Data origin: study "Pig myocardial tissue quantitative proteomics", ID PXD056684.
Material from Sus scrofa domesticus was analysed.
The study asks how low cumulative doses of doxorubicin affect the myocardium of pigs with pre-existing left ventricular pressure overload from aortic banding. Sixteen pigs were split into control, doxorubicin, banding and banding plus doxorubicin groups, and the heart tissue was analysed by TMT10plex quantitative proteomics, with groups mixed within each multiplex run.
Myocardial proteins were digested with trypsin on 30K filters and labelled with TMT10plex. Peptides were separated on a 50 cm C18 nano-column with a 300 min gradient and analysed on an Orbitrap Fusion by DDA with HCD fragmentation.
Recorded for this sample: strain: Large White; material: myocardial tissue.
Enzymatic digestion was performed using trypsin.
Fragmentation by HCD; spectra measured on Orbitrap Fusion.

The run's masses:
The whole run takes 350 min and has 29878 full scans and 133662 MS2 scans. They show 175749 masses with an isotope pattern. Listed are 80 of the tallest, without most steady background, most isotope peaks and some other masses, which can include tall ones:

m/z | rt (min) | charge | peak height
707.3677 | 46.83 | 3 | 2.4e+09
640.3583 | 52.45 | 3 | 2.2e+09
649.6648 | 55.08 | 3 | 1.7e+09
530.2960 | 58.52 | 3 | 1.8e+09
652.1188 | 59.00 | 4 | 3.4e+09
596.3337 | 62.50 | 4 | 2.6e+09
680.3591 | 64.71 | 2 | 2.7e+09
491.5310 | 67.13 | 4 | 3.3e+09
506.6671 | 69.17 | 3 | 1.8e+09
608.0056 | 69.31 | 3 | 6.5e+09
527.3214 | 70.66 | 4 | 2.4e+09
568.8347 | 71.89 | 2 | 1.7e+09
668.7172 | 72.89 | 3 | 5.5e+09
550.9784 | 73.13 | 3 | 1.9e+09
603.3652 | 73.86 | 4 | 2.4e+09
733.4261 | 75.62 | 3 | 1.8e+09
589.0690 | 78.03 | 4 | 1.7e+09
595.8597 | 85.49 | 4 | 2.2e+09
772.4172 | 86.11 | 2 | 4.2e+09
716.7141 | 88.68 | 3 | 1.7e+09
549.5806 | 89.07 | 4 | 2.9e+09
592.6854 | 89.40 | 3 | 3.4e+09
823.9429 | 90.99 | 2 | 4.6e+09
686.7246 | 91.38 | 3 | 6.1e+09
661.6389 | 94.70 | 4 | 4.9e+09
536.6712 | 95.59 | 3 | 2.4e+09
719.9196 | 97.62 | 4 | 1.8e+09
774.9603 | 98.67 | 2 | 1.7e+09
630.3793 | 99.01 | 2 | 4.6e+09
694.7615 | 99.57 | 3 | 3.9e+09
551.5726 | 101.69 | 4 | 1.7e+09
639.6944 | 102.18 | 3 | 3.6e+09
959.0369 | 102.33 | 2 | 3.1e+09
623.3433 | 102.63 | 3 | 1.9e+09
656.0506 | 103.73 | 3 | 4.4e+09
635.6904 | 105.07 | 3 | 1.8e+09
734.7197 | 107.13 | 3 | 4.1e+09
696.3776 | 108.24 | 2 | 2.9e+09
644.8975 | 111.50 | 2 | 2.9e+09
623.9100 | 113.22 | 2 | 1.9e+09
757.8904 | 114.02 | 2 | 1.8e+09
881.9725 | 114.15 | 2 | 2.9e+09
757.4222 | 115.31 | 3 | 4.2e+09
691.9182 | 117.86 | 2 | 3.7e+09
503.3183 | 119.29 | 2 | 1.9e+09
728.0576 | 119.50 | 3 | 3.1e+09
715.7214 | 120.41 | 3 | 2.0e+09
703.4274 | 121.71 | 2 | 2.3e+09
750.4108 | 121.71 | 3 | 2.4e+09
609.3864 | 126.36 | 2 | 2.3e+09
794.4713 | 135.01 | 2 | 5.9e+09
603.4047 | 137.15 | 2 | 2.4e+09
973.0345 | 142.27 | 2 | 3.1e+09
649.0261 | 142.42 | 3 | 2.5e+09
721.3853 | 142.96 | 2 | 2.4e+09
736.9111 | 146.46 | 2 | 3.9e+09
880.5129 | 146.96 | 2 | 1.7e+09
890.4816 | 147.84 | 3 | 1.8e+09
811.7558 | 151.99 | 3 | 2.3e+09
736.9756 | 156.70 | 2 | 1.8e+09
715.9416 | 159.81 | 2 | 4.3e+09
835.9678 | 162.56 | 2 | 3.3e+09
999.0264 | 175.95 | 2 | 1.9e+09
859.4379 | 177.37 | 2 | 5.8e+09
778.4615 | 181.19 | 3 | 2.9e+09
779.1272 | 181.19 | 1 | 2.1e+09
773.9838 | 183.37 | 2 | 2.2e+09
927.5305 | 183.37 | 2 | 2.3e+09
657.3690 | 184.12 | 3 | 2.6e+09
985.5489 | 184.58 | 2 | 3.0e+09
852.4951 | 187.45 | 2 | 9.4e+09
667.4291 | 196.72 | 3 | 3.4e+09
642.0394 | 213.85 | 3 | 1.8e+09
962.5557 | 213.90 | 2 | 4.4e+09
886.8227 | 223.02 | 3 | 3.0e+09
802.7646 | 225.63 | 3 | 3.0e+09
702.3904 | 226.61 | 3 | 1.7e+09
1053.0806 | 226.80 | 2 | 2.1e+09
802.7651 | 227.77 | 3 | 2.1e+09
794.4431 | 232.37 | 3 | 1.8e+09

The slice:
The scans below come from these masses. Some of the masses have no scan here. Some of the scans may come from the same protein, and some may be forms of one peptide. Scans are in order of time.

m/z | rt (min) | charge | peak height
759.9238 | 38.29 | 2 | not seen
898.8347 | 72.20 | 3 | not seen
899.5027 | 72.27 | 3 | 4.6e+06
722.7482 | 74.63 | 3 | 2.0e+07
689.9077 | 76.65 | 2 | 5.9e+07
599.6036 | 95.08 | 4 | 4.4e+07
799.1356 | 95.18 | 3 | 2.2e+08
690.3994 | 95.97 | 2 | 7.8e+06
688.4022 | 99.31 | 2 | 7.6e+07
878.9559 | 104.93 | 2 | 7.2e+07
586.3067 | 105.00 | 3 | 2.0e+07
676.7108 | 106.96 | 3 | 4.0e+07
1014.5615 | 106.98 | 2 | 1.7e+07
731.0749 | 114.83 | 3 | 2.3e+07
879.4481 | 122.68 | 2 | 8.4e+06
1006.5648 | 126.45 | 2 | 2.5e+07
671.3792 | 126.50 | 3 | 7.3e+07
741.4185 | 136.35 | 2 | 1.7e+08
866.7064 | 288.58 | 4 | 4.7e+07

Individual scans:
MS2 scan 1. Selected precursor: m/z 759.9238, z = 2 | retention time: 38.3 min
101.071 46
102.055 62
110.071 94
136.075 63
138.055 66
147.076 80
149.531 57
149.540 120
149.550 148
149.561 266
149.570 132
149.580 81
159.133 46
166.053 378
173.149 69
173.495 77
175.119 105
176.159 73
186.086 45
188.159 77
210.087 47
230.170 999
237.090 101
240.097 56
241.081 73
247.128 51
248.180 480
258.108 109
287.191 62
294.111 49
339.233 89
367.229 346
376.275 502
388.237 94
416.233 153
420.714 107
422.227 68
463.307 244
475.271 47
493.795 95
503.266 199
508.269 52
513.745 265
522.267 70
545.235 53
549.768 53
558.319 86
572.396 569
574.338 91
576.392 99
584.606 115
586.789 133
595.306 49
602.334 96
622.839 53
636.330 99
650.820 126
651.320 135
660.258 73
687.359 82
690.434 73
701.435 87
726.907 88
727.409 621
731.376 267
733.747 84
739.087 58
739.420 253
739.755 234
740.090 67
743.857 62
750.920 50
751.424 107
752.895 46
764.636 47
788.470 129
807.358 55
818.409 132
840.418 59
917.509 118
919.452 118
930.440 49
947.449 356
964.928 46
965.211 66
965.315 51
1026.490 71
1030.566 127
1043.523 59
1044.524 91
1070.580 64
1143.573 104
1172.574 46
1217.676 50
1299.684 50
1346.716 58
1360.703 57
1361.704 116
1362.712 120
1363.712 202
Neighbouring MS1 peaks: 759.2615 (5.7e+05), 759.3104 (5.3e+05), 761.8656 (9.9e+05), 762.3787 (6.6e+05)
Best hit: [TMT6plex]-GESVESEPVK[TMT6plex]
Posterior probability: 0.99
Annotated peaks: cleaved tag (230.170), y3 (572.396), y1 (376.275), b7 (947.449), b5 (731.376), b3 (503.266), b2 (416.233), b6 (818.409), y5 (788.470), a7 (919.452), y6 (917.509), b9 (1143.573), b4 (602.334), a2 (388.237), a4 (574.338), y4 (701.435), b8-H2O (1026.490), immonium E (102.055), b1 (287.191), parent-H2O++ (750.920), a3 (475.271)

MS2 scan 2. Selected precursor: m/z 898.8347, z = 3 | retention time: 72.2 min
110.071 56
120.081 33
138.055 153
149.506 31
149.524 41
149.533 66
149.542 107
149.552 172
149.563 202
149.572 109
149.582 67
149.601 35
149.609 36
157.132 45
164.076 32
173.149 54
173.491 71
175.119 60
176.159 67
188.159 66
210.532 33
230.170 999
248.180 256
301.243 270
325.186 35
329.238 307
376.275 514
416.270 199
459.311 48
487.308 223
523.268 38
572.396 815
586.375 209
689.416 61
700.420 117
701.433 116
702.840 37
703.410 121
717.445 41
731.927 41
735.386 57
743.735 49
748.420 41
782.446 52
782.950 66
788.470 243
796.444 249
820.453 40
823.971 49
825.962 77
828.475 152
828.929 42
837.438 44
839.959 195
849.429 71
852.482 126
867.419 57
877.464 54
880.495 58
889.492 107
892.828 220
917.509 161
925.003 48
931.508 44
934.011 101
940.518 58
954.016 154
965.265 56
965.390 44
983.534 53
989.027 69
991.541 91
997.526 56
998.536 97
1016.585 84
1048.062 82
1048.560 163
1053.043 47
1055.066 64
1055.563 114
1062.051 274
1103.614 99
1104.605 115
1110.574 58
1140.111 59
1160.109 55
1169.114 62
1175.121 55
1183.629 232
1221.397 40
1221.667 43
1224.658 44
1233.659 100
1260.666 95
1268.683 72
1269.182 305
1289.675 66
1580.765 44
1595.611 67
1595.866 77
Against scan 1, this peptide measures about 1175.65 Da heavier. The peaks in common include that scan's y1, y3, y4, y5 and y6.
Best hit: [TMT6plex]-VSAVNQYGK[TMT6plex]GESVESEPVK[TMT6plex]
Posterior probability: 0.99
Annotated peaks: cleaved tag (230.170), y3 (572.396), y1 (376.275), b1 (329.238), b16++ (1062.051), a1 (301.243), b11++ (796.444), y5 (788.470), y18++ (1183.629), b3 (487.308), parent-H2O+++ (892.828), b4 (586.375), b2 (416.270), b12++ (839.959), b8 (1048.560), y6 (917.509), b14++ (954.016), b6 (828.475), y12++ (852.482), b9++ (703.410), b5 (700.420), y4 (701.433), y16++ (1104.605), y15++ isotope (1055.563), b13++ (889.492), y13++ (934.011), y8 (1103.614), b7 (991.541), y7 (1016.585), b15-NH3++ (989.027), y10 (1289.675), y15++ (1055.066), y17++ (1140.111), b13-H2O++ (880.495), b17++ (1110.574), b15++ (997.526), b18++ (1160.109), y18-NH3++ (1175.121), y11++ (823.971), y13-H2O++ (925.003), a3 (459.311), b16-H2O++ (1053.043), b10++ (731.927)

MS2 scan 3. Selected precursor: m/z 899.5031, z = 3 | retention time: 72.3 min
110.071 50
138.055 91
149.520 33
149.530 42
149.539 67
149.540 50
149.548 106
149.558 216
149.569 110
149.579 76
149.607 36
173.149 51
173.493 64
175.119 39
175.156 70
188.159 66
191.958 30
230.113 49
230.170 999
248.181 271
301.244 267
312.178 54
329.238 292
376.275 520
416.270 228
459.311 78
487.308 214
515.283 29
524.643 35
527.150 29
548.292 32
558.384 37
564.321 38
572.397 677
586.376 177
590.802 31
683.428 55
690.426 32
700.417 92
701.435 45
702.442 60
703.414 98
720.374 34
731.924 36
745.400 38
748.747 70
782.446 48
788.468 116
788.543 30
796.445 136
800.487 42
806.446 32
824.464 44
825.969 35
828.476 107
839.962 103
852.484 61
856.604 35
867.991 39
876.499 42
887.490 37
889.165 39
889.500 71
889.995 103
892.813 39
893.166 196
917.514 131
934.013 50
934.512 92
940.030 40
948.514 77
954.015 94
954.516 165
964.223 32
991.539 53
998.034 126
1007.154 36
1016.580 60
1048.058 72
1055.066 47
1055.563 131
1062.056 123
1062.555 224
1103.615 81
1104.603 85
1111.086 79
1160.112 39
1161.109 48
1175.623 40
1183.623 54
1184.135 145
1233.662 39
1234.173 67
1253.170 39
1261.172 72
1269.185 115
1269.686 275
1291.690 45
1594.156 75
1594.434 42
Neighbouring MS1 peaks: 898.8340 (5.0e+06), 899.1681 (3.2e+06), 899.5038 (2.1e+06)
Best hit: [TMT6plex]-VSAVNQYGK[TMT6plex]GESVESEPVK[TMT6plex] picked at isotope +2
Posterior probability: 0.99
Annotated peaks: cleaved tag (230.170), y3 (572.397), y1 (376.275), b1 (329.238), a1 (301.244), b2 (416.270), b16++ isotope (1062.555), b3 (487.308), parent-NH3+++ (893.166), b4 (586.376), b14++ isotope (954.516), y18++ isotope (1184.135), b11++ (796.445), y6 (917.514), y15++ isotope (1055.563), y14++ (998.034), b16++ (1062.056), y5 (788.468), b6 (828.476), b12++ (839.962), b13++ isotope (889.995), b9++ (703.414), b14++ (954.015), b5 (700.417), y13++ isotope (934.512), y16++ (1104.603), y8 (1103.615), a3 (459.311), b13++ (889.500), y12++ (852.484), y7 (1016.580), y4 isotope (702.442), y4-H2O (683.428), y18++ (1183.623), b7 (991.539), y13++ (934.013), y15++ (1055.066), y4 (701.435), a6 (800.487), b18++ (1160.112), a4 (558.384), b10++ (731.924)

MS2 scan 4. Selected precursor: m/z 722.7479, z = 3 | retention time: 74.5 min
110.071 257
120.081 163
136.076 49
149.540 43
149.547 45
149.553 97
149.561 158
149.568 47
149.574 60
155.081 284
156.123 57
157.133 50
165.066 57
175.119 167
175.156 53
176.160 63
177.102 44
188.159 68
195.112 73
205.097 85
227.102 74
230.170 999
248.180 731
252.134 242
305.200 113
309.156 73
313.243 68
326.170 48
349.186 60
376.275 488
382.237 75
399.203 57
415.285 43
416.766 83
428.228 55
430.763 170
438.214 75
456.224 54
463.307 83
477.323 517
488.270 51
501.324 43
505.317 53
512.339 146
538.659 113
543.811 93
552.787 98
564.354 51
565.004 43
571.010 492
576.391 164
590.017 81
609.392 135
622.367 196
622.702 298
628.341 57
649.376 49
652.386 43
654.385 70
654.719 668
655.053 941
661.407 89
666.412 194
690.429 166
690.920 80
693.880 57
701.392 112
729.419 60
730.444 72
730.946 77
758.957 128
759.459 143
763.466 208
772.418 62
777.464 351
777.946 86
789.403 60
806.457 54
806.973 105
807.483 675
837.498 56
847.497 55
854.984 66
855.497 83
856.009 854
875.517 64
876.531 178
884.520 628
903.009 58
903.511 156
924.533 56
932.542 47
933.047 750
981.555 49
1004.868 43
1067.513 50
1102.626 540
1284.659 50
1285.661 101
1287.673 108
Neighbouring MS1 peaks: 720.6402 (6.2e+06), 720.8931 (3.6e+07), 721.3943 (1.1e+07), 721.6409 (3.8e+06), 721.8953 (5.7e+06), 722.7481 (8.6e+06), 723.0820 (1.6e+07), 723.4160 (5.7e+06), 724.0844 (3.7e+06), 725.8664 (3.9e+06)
Best hit: FGPPGPPGK[TMT6plex]PEVSNVTK[TMT6plex]
Posterior probability: 0.99
Annotated peaks: cleaved tag (230.170), y15+++ isotope (655.053), y12++ (856.009), y14++ (933.047), y11++ (807.483), y15+++ (654.719), y13++ (884.520), y8 (1102.626), y2 (477.323), y1 (376.275), y5 (777.464), y14+++ isotope (622.702), internal-GPP (252.134), internal-PGPPGK[TMT6plex] (763.466), y14+++ (622.367), y6 (876.531), y4 (690.429), y3 (576.391), immonium F (120.081), internal-PGK[TMT6plex] (512.339), y5-H2O (759.459), internal-PPGK[TMT6plex] (609.392), y10++ (758.957), b2 (205.097), y9++ isotope (730.946), b5-H2O (438.214), internal-GPPG (309.156), y9++ (730.444), y13-H2O++ (875.517), internal-PPGP (349.186), b4 (399.203), internal-PGK[TMT6plex]PEV (837.498), y14-NH3++ (924.533), y12-NH3++ (847.497), a5 (428.228), b5 (456.224), internal-PEV (326.170), a2 (177.102)

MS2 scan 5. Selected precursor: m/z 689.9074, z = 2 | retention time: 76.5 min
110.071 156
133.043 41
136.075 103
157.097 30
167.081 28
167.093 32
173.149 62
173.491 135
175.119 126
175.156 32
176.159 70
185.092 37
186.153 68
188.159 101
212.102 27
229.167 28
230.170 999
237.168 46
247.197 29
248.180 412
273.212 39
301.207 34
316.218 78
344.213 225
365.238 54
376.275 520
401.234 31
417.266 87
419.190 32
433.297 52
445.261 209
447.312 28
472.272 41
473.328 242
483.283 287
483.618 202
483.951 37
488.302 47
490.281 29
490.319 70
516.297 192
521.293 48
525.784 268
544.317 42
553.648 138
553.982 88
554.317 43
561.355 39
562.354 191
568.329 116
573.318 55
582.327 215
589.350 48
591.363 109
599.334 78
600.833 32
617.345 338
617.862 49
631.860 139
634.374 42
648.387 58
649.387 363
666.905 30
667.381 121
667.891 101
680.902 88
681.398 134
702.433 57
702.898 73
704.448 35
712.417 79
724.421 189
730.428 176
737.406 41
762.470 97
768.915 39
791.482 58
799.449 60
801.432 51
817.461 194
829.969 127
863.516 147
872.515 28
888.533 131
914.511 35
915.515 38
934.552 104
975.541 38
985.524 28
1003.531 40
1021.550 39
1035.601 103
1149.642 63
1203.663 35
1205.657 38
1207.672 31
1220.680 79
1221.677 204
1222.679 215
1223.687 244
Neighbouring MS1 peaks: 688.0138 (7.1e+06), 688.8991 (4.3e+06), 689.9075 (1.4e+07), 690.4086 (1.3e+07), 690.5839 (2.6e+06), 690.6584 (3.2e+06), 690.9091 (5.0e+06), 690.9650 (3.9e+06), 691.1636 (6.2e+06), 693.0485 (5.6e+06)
Best hit: [TMT6plex]-NTATISWK[TMT6plex]
Posterior probability: 0.99
Annotated peaks: cleaved tag (230.170), y1 (376.275), y3 (649.387), b4 (617.345), b1 (344.213), b2 (445.261), b6 (817.461), b3 (516.297), y2 (562.354), b5 (730.428), y5 (863.516), parent-NH3++ (681.398), y6 (934.552), y7 (1035.601), y4 (762.470), parent-H2O++ (680.902), a2 (417.266), b5-H2O (712.417), a1 (316.218), b4-H2O (599.334), b6-H2O (799.449), a5 (702.433), a4 (589.350), a3 (488.302), b7 (1003.531), a7 (975.541), b7-H2O (985.524)

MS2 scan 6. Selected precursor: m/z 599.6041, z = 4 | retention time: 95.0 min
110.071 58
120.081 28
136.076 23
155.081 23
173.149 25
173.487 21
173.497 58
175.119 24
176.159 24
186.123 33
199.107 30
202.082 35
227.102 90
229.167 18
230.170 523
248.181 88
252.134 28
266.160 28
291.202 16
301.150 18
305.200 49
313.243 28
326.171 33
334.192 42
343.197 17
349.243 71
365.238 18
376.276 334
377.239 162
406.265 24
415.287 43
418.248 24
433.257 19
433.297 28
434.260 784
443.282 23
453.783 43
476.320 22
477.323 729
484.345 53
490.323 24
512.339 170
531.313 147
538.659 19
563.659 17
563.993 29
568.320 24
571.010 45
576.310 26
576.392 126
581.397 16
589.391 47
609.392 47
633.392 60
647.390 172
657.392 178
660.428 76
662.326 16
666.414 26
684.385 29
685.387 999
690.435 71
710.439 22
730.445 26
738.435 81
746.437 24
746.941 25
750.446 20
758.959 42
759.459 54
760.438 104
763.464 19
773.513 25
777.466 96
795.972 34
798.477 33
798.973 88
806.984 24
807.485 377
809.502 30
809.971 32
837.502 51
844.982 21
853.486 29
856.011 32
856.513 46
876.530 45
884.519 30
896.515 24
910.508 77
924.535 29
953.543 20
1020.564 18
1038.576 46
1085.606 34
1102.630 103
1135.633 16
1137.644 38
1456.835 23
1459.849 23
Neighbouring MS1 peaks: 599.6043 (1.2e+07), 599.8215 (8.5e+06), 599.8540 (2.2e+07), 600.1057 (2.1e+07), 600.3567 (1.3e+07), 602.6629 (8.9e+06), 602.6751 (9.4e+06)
Compared with scan 4, the neutral mass is about 229.17 Da heavier. Shared peaks include that scan's y5, y6, y8, y9++, y10++, y11++, y12++ and y13++. Moved by the same mass: that scan's b2 to 434.260, b5 to 685.387.
Best hit: [TMT6plex]-FGPPGPPGK[TMT6plex]PEVSNVTK[TMT6plex]
Posterior probability: 0.99
Annotated peaks: b5 (685.387), b2 (434.260), y2 (477.323), cleaved tag (230.170), y11++ (807.485), y1 (376.276), a5 (657.392), b9++ (647.390), internal-PGK[TMT6plex] (512.339), b1 (377.239), b3 (531.313), y3 (576.392), b11++ (760.438), y8 (1102.630), y5 (777.466), internal-PE (227.102), y11-NH3++ (798.973), internal-PGK[TMT6plex]PE (738.435), b14++ (910.508), a1 (349.243), y4 (690.435), y5-H2O (759.459), internal-PGK[TMT6plex]PEV (837.502), internal-PPGK[TMT6plex] (609.392), y12++ isotope (856.513), y12+++ (571.010), y6 (876.530), internal-GK[TMT6plex] (415.287), y10++ (758.959), internal-SN (202.082), y8-NH3 (1085.606), y11-H2O++ (798.477), internal-PEV (326.171), b12++ (809.971), y12++ (856.011), internal-PE-CO (199.107), y13++ (884.519), y14-NH3++ (924.535), b13++ (853.486), immonium F (120.081), internal-GPP (252.134), y9++ (730.445), a2 (406.265), internal-GP (155.081), b13-NH3++ (844.982), y10-NH3++ (750.446), y11+++ (538.659), internal-PGPPGK[TMT6plex] (763.464), internal-VSN (301.150)

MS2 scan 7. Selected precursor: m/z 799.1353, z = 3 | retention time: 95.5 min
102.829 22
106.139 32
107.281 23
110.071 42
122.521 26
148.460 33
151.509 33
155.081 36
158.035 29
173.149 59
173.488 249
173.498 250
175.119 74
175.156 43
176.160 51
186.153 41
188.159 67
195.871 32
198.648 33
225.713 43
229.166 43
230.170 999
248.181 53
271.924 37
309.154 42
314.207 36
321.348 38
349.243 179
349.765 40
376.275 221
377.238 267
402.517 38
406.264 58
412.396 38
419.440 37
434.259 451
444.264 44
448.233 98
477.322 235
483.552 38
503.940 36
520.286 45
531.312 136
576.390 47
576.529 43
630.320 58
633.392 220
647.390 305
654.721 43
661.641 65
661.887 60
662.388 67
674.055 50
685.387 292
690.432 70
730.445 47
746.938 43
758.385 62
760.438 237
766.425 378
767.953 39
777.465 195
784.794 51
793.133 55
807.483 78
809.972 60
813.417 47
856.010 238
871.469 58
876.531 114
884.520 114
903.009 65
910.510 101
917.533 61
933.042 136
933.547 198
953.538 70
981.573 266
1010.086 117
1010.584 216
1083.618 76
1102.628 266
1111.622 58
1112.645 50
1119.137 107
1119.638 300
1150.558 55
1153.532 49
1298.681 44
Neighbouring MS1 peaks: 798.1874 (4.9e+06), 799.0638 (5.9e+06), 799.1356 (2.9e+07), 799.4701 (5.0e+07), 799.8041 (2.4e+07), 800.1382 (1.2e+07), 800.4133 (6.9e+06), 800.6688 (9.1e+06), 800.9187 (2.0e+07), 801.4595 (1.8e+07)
Same neutral mass as scan 6, at another charge. Recurring here: scan 6's y4, y5, y6, y8, y9++, y11++, y12++ and y13++.
Best hit: [TMT6plex]-FGPPGPPGK[TMT6plex]PEVSNVTK[TMT6plex]
Posterior probability: 0.99
Annotated peaks: cleaved tag (230.170), b2 (434.259), b9++ (647.390), b5 (685.387), b1 (377.238), y8 (1102.628), y15++ (981.573), y12++ (856.010), b11++ (760.438), y2 (477.322), y1 (376.275), y16++ isotope (1010.584), y14++ isotope (933.547), y5 (777.465), a1 (349.243), y14++ (933.042), b3 (531.312), y16++ (1010.086), y6 (876.531), y13++ (884.520), b14++ (910.510), y11++ (807.483), y4 (690.432), b12++ (809.972), a2 (406.264), parent-H2O+++ (793.133), y9++ (730.445), y3 (576.390), y15+++ (654.721), internal-GPPG (309.154), internal-GP (155.081)

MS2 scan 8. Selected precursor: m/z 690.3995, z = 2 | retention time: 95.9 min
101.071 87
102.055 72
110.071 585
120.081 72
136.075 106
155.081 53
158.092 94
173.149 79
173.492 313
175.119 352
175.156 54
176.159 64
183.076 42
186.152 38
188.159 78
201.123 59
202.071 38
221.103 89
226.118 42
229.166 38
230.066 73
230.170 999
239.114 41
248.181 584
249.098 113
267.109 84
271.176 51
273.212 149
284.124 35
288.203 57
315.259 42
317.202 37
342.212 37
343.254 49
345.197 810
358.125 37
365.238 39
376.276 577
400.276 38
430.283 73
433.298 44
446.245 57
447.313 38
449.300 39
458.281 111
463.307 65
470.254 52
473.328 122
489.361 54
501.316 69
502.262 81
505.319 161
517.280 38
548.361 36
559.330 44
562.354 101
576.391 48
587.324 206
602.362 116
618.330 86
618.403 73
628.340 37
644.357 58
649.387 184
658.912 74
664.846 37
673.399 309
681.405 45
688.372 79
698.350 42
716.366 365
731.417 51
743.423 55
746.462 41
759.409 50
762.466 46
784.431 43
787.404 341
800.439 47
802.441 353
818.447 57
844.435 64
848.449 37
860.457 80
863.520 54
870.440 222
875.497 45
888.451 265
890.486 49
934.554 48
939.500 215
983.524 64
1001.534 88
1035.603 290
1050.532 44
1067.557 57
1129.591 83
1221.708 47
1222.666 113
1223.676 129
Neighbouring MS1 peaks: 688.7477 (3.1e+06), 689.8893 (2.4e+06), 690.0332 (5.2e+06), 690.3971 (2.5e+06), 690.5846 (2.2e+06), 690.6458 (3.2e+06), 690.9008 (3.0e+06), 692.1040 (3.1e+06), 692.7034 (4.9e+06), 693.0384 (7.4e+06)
Relative to scan 5, the neutral mass is about 0.98 Da heavier. Shared peaks include that scan's y1, y2, y3, y4, y5, y6 and y7. Moved by the same mass: scan 5's b1 to 345.197, b2 to 446.245, b3 to 517.280, b4 to 618.330, b5 to 731.417.
Best hit: [TMT6plex]-N[Deamidated]TATISWK[TMT6plex]
Posterior probability: 0.99
Annotated peaks: cleaved tag (230.170), b1 (345.197), y1 (376.276), y7 (1035.603), y3 (649.387), y2 (562.354), b4 (618.330), b2 (446.245), b6 (818.447), y5 (863.520), b5 (731.417), y6 (934.554), b6-H2O (800.439), y4 (762.466), b3 (517.280), a1 (317.202)

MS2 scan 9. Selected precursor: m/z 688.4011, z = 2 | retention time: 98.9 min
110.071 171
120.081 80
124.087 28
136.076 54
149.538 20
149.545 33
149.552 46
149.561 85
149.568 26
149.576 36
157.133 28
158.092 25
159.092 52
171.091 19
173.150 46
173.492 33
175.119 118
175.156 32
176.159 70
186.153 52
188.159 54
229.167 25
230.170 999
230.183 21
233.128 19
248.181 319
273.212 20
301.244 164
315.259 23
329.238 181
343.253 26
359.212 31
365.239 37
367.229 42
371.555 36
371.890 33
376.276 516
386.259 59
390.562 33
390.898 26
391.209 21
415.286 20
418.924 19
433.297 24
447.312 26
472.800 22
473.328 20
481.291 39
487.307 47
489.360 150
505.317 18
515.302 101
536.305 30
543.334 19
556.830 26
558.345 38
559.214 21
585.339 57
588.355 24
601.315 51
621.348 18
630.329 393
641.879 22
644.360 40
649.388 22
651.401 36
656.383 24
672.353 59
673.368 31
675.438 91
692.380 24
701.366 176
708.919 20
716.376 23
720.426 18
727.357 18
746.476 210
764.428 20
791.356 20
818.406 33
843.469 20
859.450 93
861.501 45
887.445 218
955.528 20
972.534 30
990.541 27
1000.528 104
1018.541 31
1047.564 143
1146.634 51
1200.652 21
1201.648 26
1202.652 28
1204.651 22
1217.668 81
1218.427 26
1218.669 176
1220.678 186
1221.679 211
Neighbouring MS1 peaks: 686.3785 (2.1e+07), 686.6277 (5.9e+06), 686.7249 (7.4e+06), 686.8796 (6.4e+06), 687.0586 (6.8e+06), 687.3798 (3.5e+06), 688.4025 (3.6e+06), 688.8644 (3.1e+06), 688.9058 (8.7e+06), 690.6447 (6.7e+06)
Best hit: [TMT6plex]-VGEDAWIK[TMT6plex]
Posterior probability: 0.99
Annotated peaks: cleaved tag (230.170), y1 (376.276), b4 (630.329), b6 (887.445), y4 (746.476), b1 (329.238), b5 (701.366), a1 (301.244), y2 (489.360), y7 (1047.564), b7 (1000.528), b3 (515.302), a6 (859.450), y3 (675.438), b2 (386.259), immonium W (159.092), a3 (487.307), y5 (861.501), a5 (673.368), y6-H2O (972.534), y6 (990.541)

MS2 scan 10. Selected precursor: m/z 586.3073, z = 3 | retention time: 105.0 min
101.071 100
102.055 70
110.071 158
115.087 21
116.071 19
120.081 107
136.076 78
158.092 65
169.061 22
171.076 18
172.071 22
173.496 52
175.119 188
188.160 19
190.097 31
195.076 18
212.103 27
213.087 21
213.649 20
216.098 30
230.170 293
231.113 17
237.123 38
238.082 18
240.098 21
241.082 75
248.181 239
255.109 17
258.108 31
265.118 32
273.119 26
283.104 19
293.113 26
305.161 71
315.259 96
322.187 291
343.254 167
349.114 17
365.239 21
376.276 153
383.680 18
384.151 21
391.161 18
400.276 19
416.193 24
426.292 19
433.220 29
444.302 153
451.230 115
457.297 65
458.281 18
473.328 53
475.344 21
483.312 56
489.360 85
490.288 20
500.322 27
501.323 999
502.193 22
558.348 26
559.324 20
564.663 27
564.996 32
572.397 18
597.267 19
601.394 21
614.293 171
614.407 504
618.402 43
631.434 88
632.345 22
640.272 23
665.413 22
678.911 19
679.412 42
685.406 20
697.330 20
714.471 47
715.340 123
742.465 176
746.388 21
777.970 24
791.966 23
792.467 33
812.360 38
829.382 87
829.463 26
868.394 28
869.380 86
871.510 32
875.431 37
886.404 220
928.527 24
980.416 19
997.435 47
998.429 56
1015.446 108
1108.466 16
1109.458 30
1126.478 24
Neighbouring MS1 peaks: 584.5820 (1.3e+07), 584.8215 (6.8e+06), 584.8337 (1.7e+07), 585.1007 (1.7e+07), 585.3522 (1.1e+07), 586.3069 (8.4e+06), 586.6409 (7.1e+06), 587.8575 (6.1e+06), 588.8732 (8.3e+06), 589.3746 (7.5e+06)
Best hit: [TMT6plex]-ITGLQEGNTYEFR
Posterior probability: 0.99
Annotated peaks: b3 (501.323), b4 (614.407), cleaved tag (230.170), y2 (322.187), y7 (886.404), y1 (175.119), b5 (742.465), y4 (614.293), b1 (343.254), b2 (444.302), y5 (715.340), y3 (451.230), y8 (1015.446), immonium F (120.081), immonium Q (101.071), a1 (315.259), y6 (829.382), y7-NH3 (869.380), immonium Y (136.076), y2-NH3 (305.161), immonium E (102.055), y1-NH3 (158.092), b3-H2O (483.312), y8-NH3 (998.429), a3 (473.328), a5 (714.471), y8-H2O (997.435), y6-NH3 (812.360), internal-TY-CO (237.123), b6 (871.510), internal-TY (265.118), internal-QE (258.108), internal-NT (216.098), y3-H2O (433.220), y7-H2O (868.394), internal-GNT (273.119), internal-YE (293.113), b7 (928.527), y9-NH3 (1126.478), internal-GN (172.071), internal-QE-H2O (240.098), y5-H2O (697.330), y4-NH3 (597.267), b2-H2O (426.292), internal-GNT-H2O (255.109)

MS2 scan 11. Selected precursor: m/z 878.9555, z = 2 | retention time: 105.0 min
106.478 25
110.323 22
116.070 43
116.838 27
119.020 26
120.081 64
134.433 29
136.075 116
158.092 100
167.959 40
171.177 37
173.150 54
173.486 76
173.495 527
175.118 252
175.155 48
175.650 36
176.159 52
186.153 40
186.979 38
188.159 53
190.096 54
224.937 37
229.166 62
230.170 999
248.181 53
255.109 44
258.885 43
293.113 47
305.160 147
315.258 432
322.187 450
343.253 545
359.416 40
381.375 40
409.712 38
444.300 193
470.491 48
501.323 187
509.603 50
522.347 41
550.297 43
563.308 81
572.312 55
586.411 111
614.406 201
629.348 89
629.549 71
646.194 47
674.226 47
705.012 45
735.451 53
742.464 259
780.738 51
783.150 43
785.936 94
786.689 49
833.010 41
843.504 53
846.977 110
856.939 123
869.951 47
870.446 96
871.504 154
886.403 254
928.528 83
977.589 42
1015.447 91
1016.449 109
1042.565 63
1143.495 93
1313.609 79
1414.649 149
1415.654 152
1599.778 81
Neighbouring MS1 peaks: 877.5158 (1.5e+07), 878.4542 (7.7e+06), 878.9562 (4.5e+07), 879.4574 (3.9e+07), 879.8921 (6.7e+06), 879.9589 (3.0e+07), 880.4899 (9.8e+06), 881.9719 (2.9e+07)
The same neutral mass as scan 10, in a different charge state and at about the same time. Shared peaks include scan 10's b4, b5, b6, b7, y1, y2, y7 and y8.
Best hit: [TMT6plex]-ITGLQEGNTYEFR
Posterior probability: 0.99
Annotated peaks: cleaved tag (230.170), b1 (343.253), y2 (322.187), a1 (315.258), b5 (742.464), y7 (886.403), y1 (175.118), b4 (614.406), b2 (444.300), b3 (501.323), b6 (871.504), y12 isotope (1415.654), y12 (1414.649), y2-NH3 (305.160), immonium Y (136.075), a4 (586.411), y8 isotope (1016.449), y1-NH3 (158.092), parent-NH3++ (870.446), y9 (1143.495), y8 (1015.447), b7 (928.528), y11 (1313.609), immonium F (120.081), b8 (1042.565), internal-YE (293.113), parent-H2O++ (869.951)

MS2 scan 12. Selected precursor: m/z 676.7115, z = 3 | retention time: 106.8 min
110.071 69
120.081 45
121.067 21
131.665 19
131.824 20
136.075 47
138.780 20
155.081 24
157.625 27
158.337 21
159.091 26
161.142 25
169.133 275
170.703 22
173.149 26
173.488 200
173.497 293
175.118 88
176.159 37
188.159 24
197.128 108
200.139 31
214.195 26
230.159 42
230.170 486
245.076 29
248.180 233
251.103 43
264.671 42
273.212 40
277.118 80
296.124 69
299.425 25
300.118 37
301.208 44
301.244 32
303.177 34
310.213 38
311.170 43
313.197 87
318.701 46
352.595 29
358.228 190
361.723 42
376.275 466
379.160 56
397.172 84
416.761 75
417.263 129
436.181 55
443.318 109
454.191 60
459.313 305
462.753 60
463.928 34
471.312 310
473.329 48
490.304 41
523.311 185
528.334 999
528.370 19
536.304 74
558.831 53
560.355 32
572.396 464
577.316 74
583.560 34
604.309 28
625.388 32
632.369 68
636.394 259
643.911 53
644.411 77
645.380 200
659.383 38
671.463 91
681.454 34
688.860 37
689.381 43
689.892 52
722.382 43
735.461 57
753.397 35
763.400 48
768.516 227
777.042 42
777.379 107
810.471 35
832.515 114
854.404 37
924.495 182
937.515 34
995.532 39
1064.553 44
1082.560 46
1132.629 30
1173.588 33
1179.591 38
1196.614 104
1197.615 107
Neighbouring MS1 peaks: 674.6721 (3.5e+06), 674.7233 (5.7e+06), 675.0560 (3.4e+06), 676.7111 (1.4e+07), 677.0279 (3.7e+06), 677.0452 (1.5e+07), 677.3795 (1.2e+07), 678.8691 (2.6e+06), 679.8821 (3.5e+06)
Best hit: [TMT6plex]-AGIGPPSDASNPVLM[Oxidation]K[TMT6plex]
Posterior probability: 0.99
Annotated peaks: b4 (528.334), cleaved tag (230.170), y1 (376.275), y3-CH4SO (572.396), b3 (471.312), y2-CH4SO (459.313), y3 (636.394), y5-CH4SO (768.516), b2 (358.228), y2 (523.311), b8 (924.495), y5 (832.515), a3 (443.318), b11 isotope (1197.615), b11 (1196.614), y4-CH4SO (671.463), internal-PPSD (397.172), y5++ (416.761), y4 (735.461), b10 (1082.560), y3++ (318.701), b1 (301.208), b10-H2O (1064.553), internal-NPV (311.170), a1 (273.212), b9 (995.532), internal-PVL (310.213), b11-NH3 (1179.591), internal-PSD (300.118), b5 (625.388)

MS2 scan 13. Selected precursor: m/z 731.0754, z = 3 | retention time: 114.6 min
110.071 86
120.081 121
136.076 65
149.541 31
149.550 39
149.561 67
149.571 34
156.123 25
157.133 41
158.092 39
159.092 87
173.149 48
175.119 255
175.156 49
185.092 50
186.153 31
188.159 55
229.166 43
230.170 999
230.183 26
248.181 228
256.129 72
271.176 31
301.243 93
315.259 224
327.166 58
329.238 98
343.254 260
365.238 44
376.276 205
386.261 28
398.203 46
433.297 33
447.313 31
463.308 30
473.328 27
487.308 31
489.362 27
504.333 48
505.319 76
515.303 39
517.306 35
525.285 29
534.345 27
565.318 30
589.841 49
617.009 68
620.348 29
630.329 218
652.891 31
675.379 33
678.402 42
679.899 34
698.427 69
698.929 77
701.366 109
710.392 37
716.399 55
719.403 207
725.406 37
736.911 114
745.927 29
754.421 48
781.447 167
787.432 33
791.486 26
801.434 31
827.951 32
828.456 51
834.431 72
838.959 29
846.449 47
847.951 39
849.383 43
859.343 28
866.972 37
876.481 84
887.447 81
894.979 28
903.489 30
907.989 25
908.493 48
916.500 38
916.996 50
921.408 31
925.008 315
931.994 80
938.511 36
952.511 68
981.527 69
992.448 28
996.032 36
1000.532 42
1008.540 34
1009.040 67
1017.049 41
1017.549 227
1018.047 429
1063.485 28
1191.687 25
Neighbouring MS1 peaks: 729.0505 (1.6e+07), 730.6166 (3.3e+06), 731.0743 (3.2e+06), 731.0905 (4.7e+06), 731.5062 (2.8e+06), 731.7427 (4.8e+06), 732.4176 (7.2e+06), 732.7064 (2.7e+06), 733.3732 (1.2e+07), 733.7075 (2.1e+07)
Compared with scan 9, this peptide measures about 815.42 Da heavier. Recurring here: scan 9's b1, b2, b3, b4, b5, b6 and b7. Moved by the same mass: scan 9's y1 to 1191.687 (y9 here).
Best hit: [TMT6plex]-VGEDAWIK[TMT6plex]DTTGTALR
Posterior probability: 0.99
Annotated peaks: cleaved tag (230.170), y1 (175.119), b4 (630.329), y7 (719.403), y12++ (781.447), b9++ (736.911), b5 (701.366), b1 (329.238), a1 (301.243), immonium W (159.092), b6 (887.447), y15++ (931.994), y8 (834.431), b14++ (952.511), b13++ (916.996), b13-H2O++ isotope (908.493), b7 (1000.532), y1-NH3 (158.092), b3 (515.303), parent-NH3+++ (725.406), y5 (517.306), b10++ (787.432), a3 (487.308), y2-NH3 (271.176), y10++ (652.891), y14++ (903.489), y13++ (838.959), y11++ (745.927), y14-NH3++ (894.979), b2 (386.261), y9 (1191.687), b13-H2O++ (907.989)

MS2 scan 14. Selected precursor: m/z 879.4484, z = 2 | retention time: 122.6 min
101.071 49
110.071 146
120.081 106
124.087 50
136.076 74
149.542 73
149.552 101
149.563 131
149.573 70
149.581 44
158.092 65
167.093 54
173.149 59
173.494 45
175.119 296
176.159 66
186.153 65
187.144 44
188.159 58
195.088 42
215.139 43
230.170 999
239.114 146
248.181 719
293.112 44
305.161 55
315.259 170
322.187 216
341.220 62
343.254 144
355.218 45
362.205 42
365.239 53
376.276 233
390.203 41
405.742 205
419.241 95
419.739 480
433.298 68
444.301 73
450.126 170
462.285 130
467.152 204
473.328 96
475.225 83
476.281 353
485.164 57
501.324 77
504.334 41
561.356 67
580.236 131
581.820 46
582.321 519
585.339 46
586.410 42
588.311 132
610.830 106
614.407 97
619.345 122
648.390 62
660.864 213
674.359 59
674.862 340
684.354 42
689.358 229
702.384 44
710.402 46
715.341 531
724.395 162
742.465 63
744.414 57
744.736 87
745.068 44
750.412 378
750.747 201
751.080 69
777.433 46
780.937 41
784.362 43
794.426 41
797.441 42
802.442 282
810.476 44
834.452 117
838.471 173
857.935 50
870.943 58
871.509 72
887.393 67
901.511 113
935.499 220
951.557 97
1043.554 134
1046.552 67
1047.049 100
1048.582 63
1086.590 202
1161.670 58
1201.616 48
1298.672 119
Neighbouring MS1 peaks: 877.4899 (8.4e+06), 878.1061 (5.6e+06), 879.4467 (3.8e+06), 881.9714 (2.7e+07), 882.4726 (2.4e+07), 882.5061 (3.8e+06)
Relative to scan 10, the neutral mass is about 0.98 Da heavier. Recurring here: scan 10's b2, b3, b4, b5, b6, y1, y2 and y5. Shifted by that mass: that scan's y7 to 887.393.
Best hit: [TMT6plex]-ITGLQEGN[Deamidated]TYEFR
Posterior probability: 0.99
Annotated peaks: cleaved tag (230.170), y5 (715.341), y1 (175.119), y2 (322.187), a1 (315.259), b1 (343.254), b8 (1043.554), immonium F (120.081), b4 (614.407), a3 (473.328), b3 (501.324), immonium Y (136.076), b2 (444.301), b6 (871.509), y7 (887.393), y1-NH3 (158.092), b5 (742.465), parent-NH3++ (870.943), y2-NH3 (305.161), immonium Q (101.071), a4 (586.410)

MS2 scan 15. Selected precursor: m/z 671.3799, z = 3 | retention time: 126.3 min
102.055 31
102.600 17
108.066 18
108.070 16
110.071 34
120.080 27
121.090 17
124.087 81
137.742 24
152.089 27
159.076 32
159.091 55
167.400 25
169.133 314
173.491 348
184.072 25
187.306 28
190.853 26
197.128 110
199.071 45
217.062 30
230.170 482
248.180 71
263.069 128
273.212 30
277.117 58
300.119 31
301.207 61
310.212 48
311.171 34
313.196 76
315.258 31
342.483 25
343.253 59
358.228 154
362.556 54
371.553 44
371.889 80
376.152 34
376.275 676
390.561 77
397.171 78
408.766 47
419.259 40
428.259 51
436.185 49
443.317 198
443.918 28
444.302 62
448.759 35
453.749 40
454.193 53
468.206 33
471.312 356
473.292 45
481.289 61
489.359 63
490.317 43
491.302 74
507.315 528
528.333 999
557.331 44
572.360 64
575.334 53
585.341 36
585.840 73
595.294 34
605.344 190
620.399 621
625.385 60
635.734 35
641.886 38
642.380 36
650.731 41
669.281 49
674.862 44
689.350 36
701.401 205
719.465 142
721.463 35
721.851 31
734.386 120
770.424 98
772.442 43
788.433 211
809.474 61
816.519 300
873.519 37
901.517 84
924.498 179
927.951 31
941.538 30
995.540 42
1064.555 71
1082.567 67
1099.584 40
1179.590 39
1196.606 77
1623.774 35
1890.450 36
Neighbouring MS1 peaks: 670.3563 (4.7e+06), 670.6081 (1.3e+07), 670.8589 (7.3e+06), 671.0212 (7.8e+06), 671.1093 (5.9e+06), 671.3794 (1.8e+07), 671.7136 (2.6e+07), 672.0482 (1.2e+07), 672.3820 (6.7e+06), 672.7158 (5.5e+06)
Relative to scan 12, the neutral mass is about 15.99 Da lighter. Recurring here: scan 12's b3, b4, b5, b8, b9, b10, b11 and y1. Shifted by that mass, divided by the ion's charge: scan 12's y2 to 507.315, y3 to 620.399, y4 to 719.465, y5 to 816.519, y5++ to 408.766.
Best hit: [TMT6plex]-AGIGPPSDASNPVLMK[TMT6plex]
Posterior probability: 0.99
Annotated peaks: b4 (528.333), y1 (376.275), y3 (620.399), y2 (507.315), cleaved tag (230.170), b3 (471.312), internal-PV-CO (169.133), y5 (816.519), a3 (443.317), b8 (924.498), b2 (358.228), y4 (719.465), y12-NH3++ (734.386), internal-PV (197.128), internal-PPSD (397.171), b11 (1196.606), b10-H2O (1064.555), b10 (1082.567), b1 (301.207), b7 (809.474), b5 (625.385), internal-PVL (310.212), y5++ (408.766), b9 (995.540), b11-NH3 (1179.590), internal-NPV (311.171), internal-PPSDA (468.206), internal-AS (159.076), internal-PSD (300.119), a1 (273.212)

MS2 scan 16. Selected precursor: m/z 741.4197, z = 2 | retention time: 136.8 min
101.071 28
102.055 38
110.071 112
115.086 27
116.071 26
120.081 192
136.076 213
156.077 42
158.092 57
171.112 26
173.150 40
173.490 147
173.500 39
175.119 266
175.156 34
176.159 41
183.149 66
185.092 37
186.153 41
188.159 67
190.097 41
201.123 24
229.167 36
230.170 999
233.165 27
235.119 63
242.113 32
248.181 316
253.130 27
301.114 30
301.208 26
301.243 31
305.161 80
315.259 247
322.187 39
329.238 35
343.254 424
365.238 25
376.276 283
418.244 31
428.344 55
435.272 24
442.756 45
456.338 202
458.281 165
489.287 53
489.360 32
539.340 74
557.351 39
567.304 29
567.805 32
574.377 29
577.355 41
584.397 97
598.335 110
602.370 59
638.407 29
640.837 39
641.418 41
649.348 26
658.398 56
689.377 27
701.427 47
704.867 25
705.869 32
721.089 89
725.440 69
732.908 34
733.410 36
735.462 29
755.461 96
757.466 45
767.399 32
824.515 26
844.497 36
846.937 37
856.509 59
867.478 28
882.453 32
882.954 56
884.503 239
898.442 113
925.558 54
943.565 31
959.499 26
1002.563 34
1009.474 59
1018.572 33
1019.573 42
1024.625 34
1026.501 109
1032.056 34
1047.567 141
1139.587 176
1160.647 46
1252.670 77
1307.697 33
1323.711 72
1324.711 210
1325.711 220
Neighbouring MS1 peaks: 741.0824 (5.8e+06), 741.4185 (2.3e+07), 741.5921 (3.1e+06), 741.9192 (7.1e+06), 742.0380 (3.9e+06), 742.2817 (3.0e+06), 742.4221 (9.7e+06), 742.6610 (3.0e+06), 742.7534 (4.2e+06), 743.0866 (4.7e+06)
Best hit: [TMT6plex]-LIQGNEYLFR
Posterior probability: 0.99
Annotated peaks: cleaved tag (230.170), b1 (343.254), y1 (175.119), a1 (315.259), b6 (884.503), immonium Y (136.076), b2 (456.338), immonium F (120.081), y9 (1139.587), b7 (1047.567), y7 (898.442), y4 (598.335), y8 (1026.501), b3 (584.397), b5 (755.461), y2-NH3 (305.161), y8-NH3 (1009.474), a6 (856.509), y1-NH3 (158.092), a2 (428.344), b8 (1160.647), a7 (1019.573), b4 (641.418), y2 (322.187), immonium E (102.055), parent-NH3++ isotope (733.410), parent-NH3++ (732.908), y3-NH3 (418.244), internal-GNE (301.114), b6-NH3 (867.478), immonium Q (101.071), y3 (435.272)

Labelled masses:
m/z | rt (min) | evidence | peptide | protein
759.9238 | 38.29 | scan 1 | [TMT6plex]-GESVESEPVK[TMT6plex] | Titin (A0A8D1CN76)
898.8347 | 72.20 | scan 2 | [TMT6plex]-VSAVNQYGK[TMT6plex]GESVESEPVK[TMT6plex] | Titin (A0A8D1CN76)
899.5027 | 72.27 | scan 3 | [TMT6plex]-VSAVNQYGK[TMT6plex]GESVESEPVK[TMT6plex] picked at isotope +2 | Titin (A0A8D1CN76)
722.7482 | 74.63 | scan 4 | FGPPGPPGK[TMT6plex]PEVSNVTK[TMT6plex] | Titin (A0A8D1CN76)
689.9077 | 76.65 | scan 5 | [TMT6plex]-NTATISWK[TMT6plex] | Titin (A0A8D1CN76)
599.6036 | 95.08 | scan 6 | [TMT6plex]-FGPPGPPGK[TMT6plex]PEVSNVTK[TMT6plex] | Titin (A0A8D1CN76)
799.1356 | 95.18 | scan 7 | [TMT6plex]-FGPPGPPGK[TMT6plex]PEVSNVTK[TMT6plex] | Titin (A0A8D1CN76)
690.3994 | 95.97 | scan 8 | [TMT6plex]-N[Deamidated]TATISWK[TMT6plex] | Titin (A0A8D1CN76)
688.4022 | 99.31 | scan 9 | [TMT6plex]-VGEDAWIK[TMT6plex] | Titin (A0A8D1CN76)
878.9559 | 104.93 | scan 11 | [TMT6plex]-ITGLQEGNTYEFR | Titin (A0A8D1CN76)
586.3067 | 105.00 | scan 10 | [TMT6plex]-ITGLQEGNTYEFR | Titin (A0A8D1CN76)
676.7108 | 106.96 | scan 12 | [TMT6plex]-AGIGPPSDASNPVLM[Oxidation]K[TMT6plex] | Titin (A0A8D1CN76)
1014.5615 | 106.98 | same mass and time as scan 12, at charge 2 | [TMT6plex]-AGIGPPSDASNPVLM[Oxidation]K[TMT6plex] | Titin (A0A8D1CN76)
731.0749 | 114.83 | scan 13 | [TMT6plex]-VGEDAWIK[TMT6plex]DTTGTALR | Titin (A0A8D1CN76)
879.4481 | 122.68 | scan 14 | [TMT6plex]-ITGLQEGN[Deamidated]TYEFR | Titin (A0A8D1CN76)
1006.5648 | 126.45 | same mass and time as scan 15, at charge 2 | [TMT6plex]-AGIGPPSDASNPVLMK[TMT6plex] | Titin (A0A8D1CN76)
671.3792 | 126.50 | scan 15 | [TMT6plex]-AGIGPPSDASNPVLMK[TMT6plex] | Titin (A0A8D1CN76)
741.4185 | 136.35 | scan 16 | [TMT6plex]-LIQGNEYLFR | Titin (A0A8D1CN76)
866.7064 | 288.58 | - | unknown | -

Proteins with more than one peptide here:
- Scans 1, 2, 3, 4, 5, 6, 7, 8, 9, 10, 11, 12, 13, 14, 15 and 16: 9 peptides of Titin (A0A8D1CN76). These scans cover residues 14133-14161, 14166-14190, 14230-14242, 14249-14264 and 14311-14326 of its 27023 residues.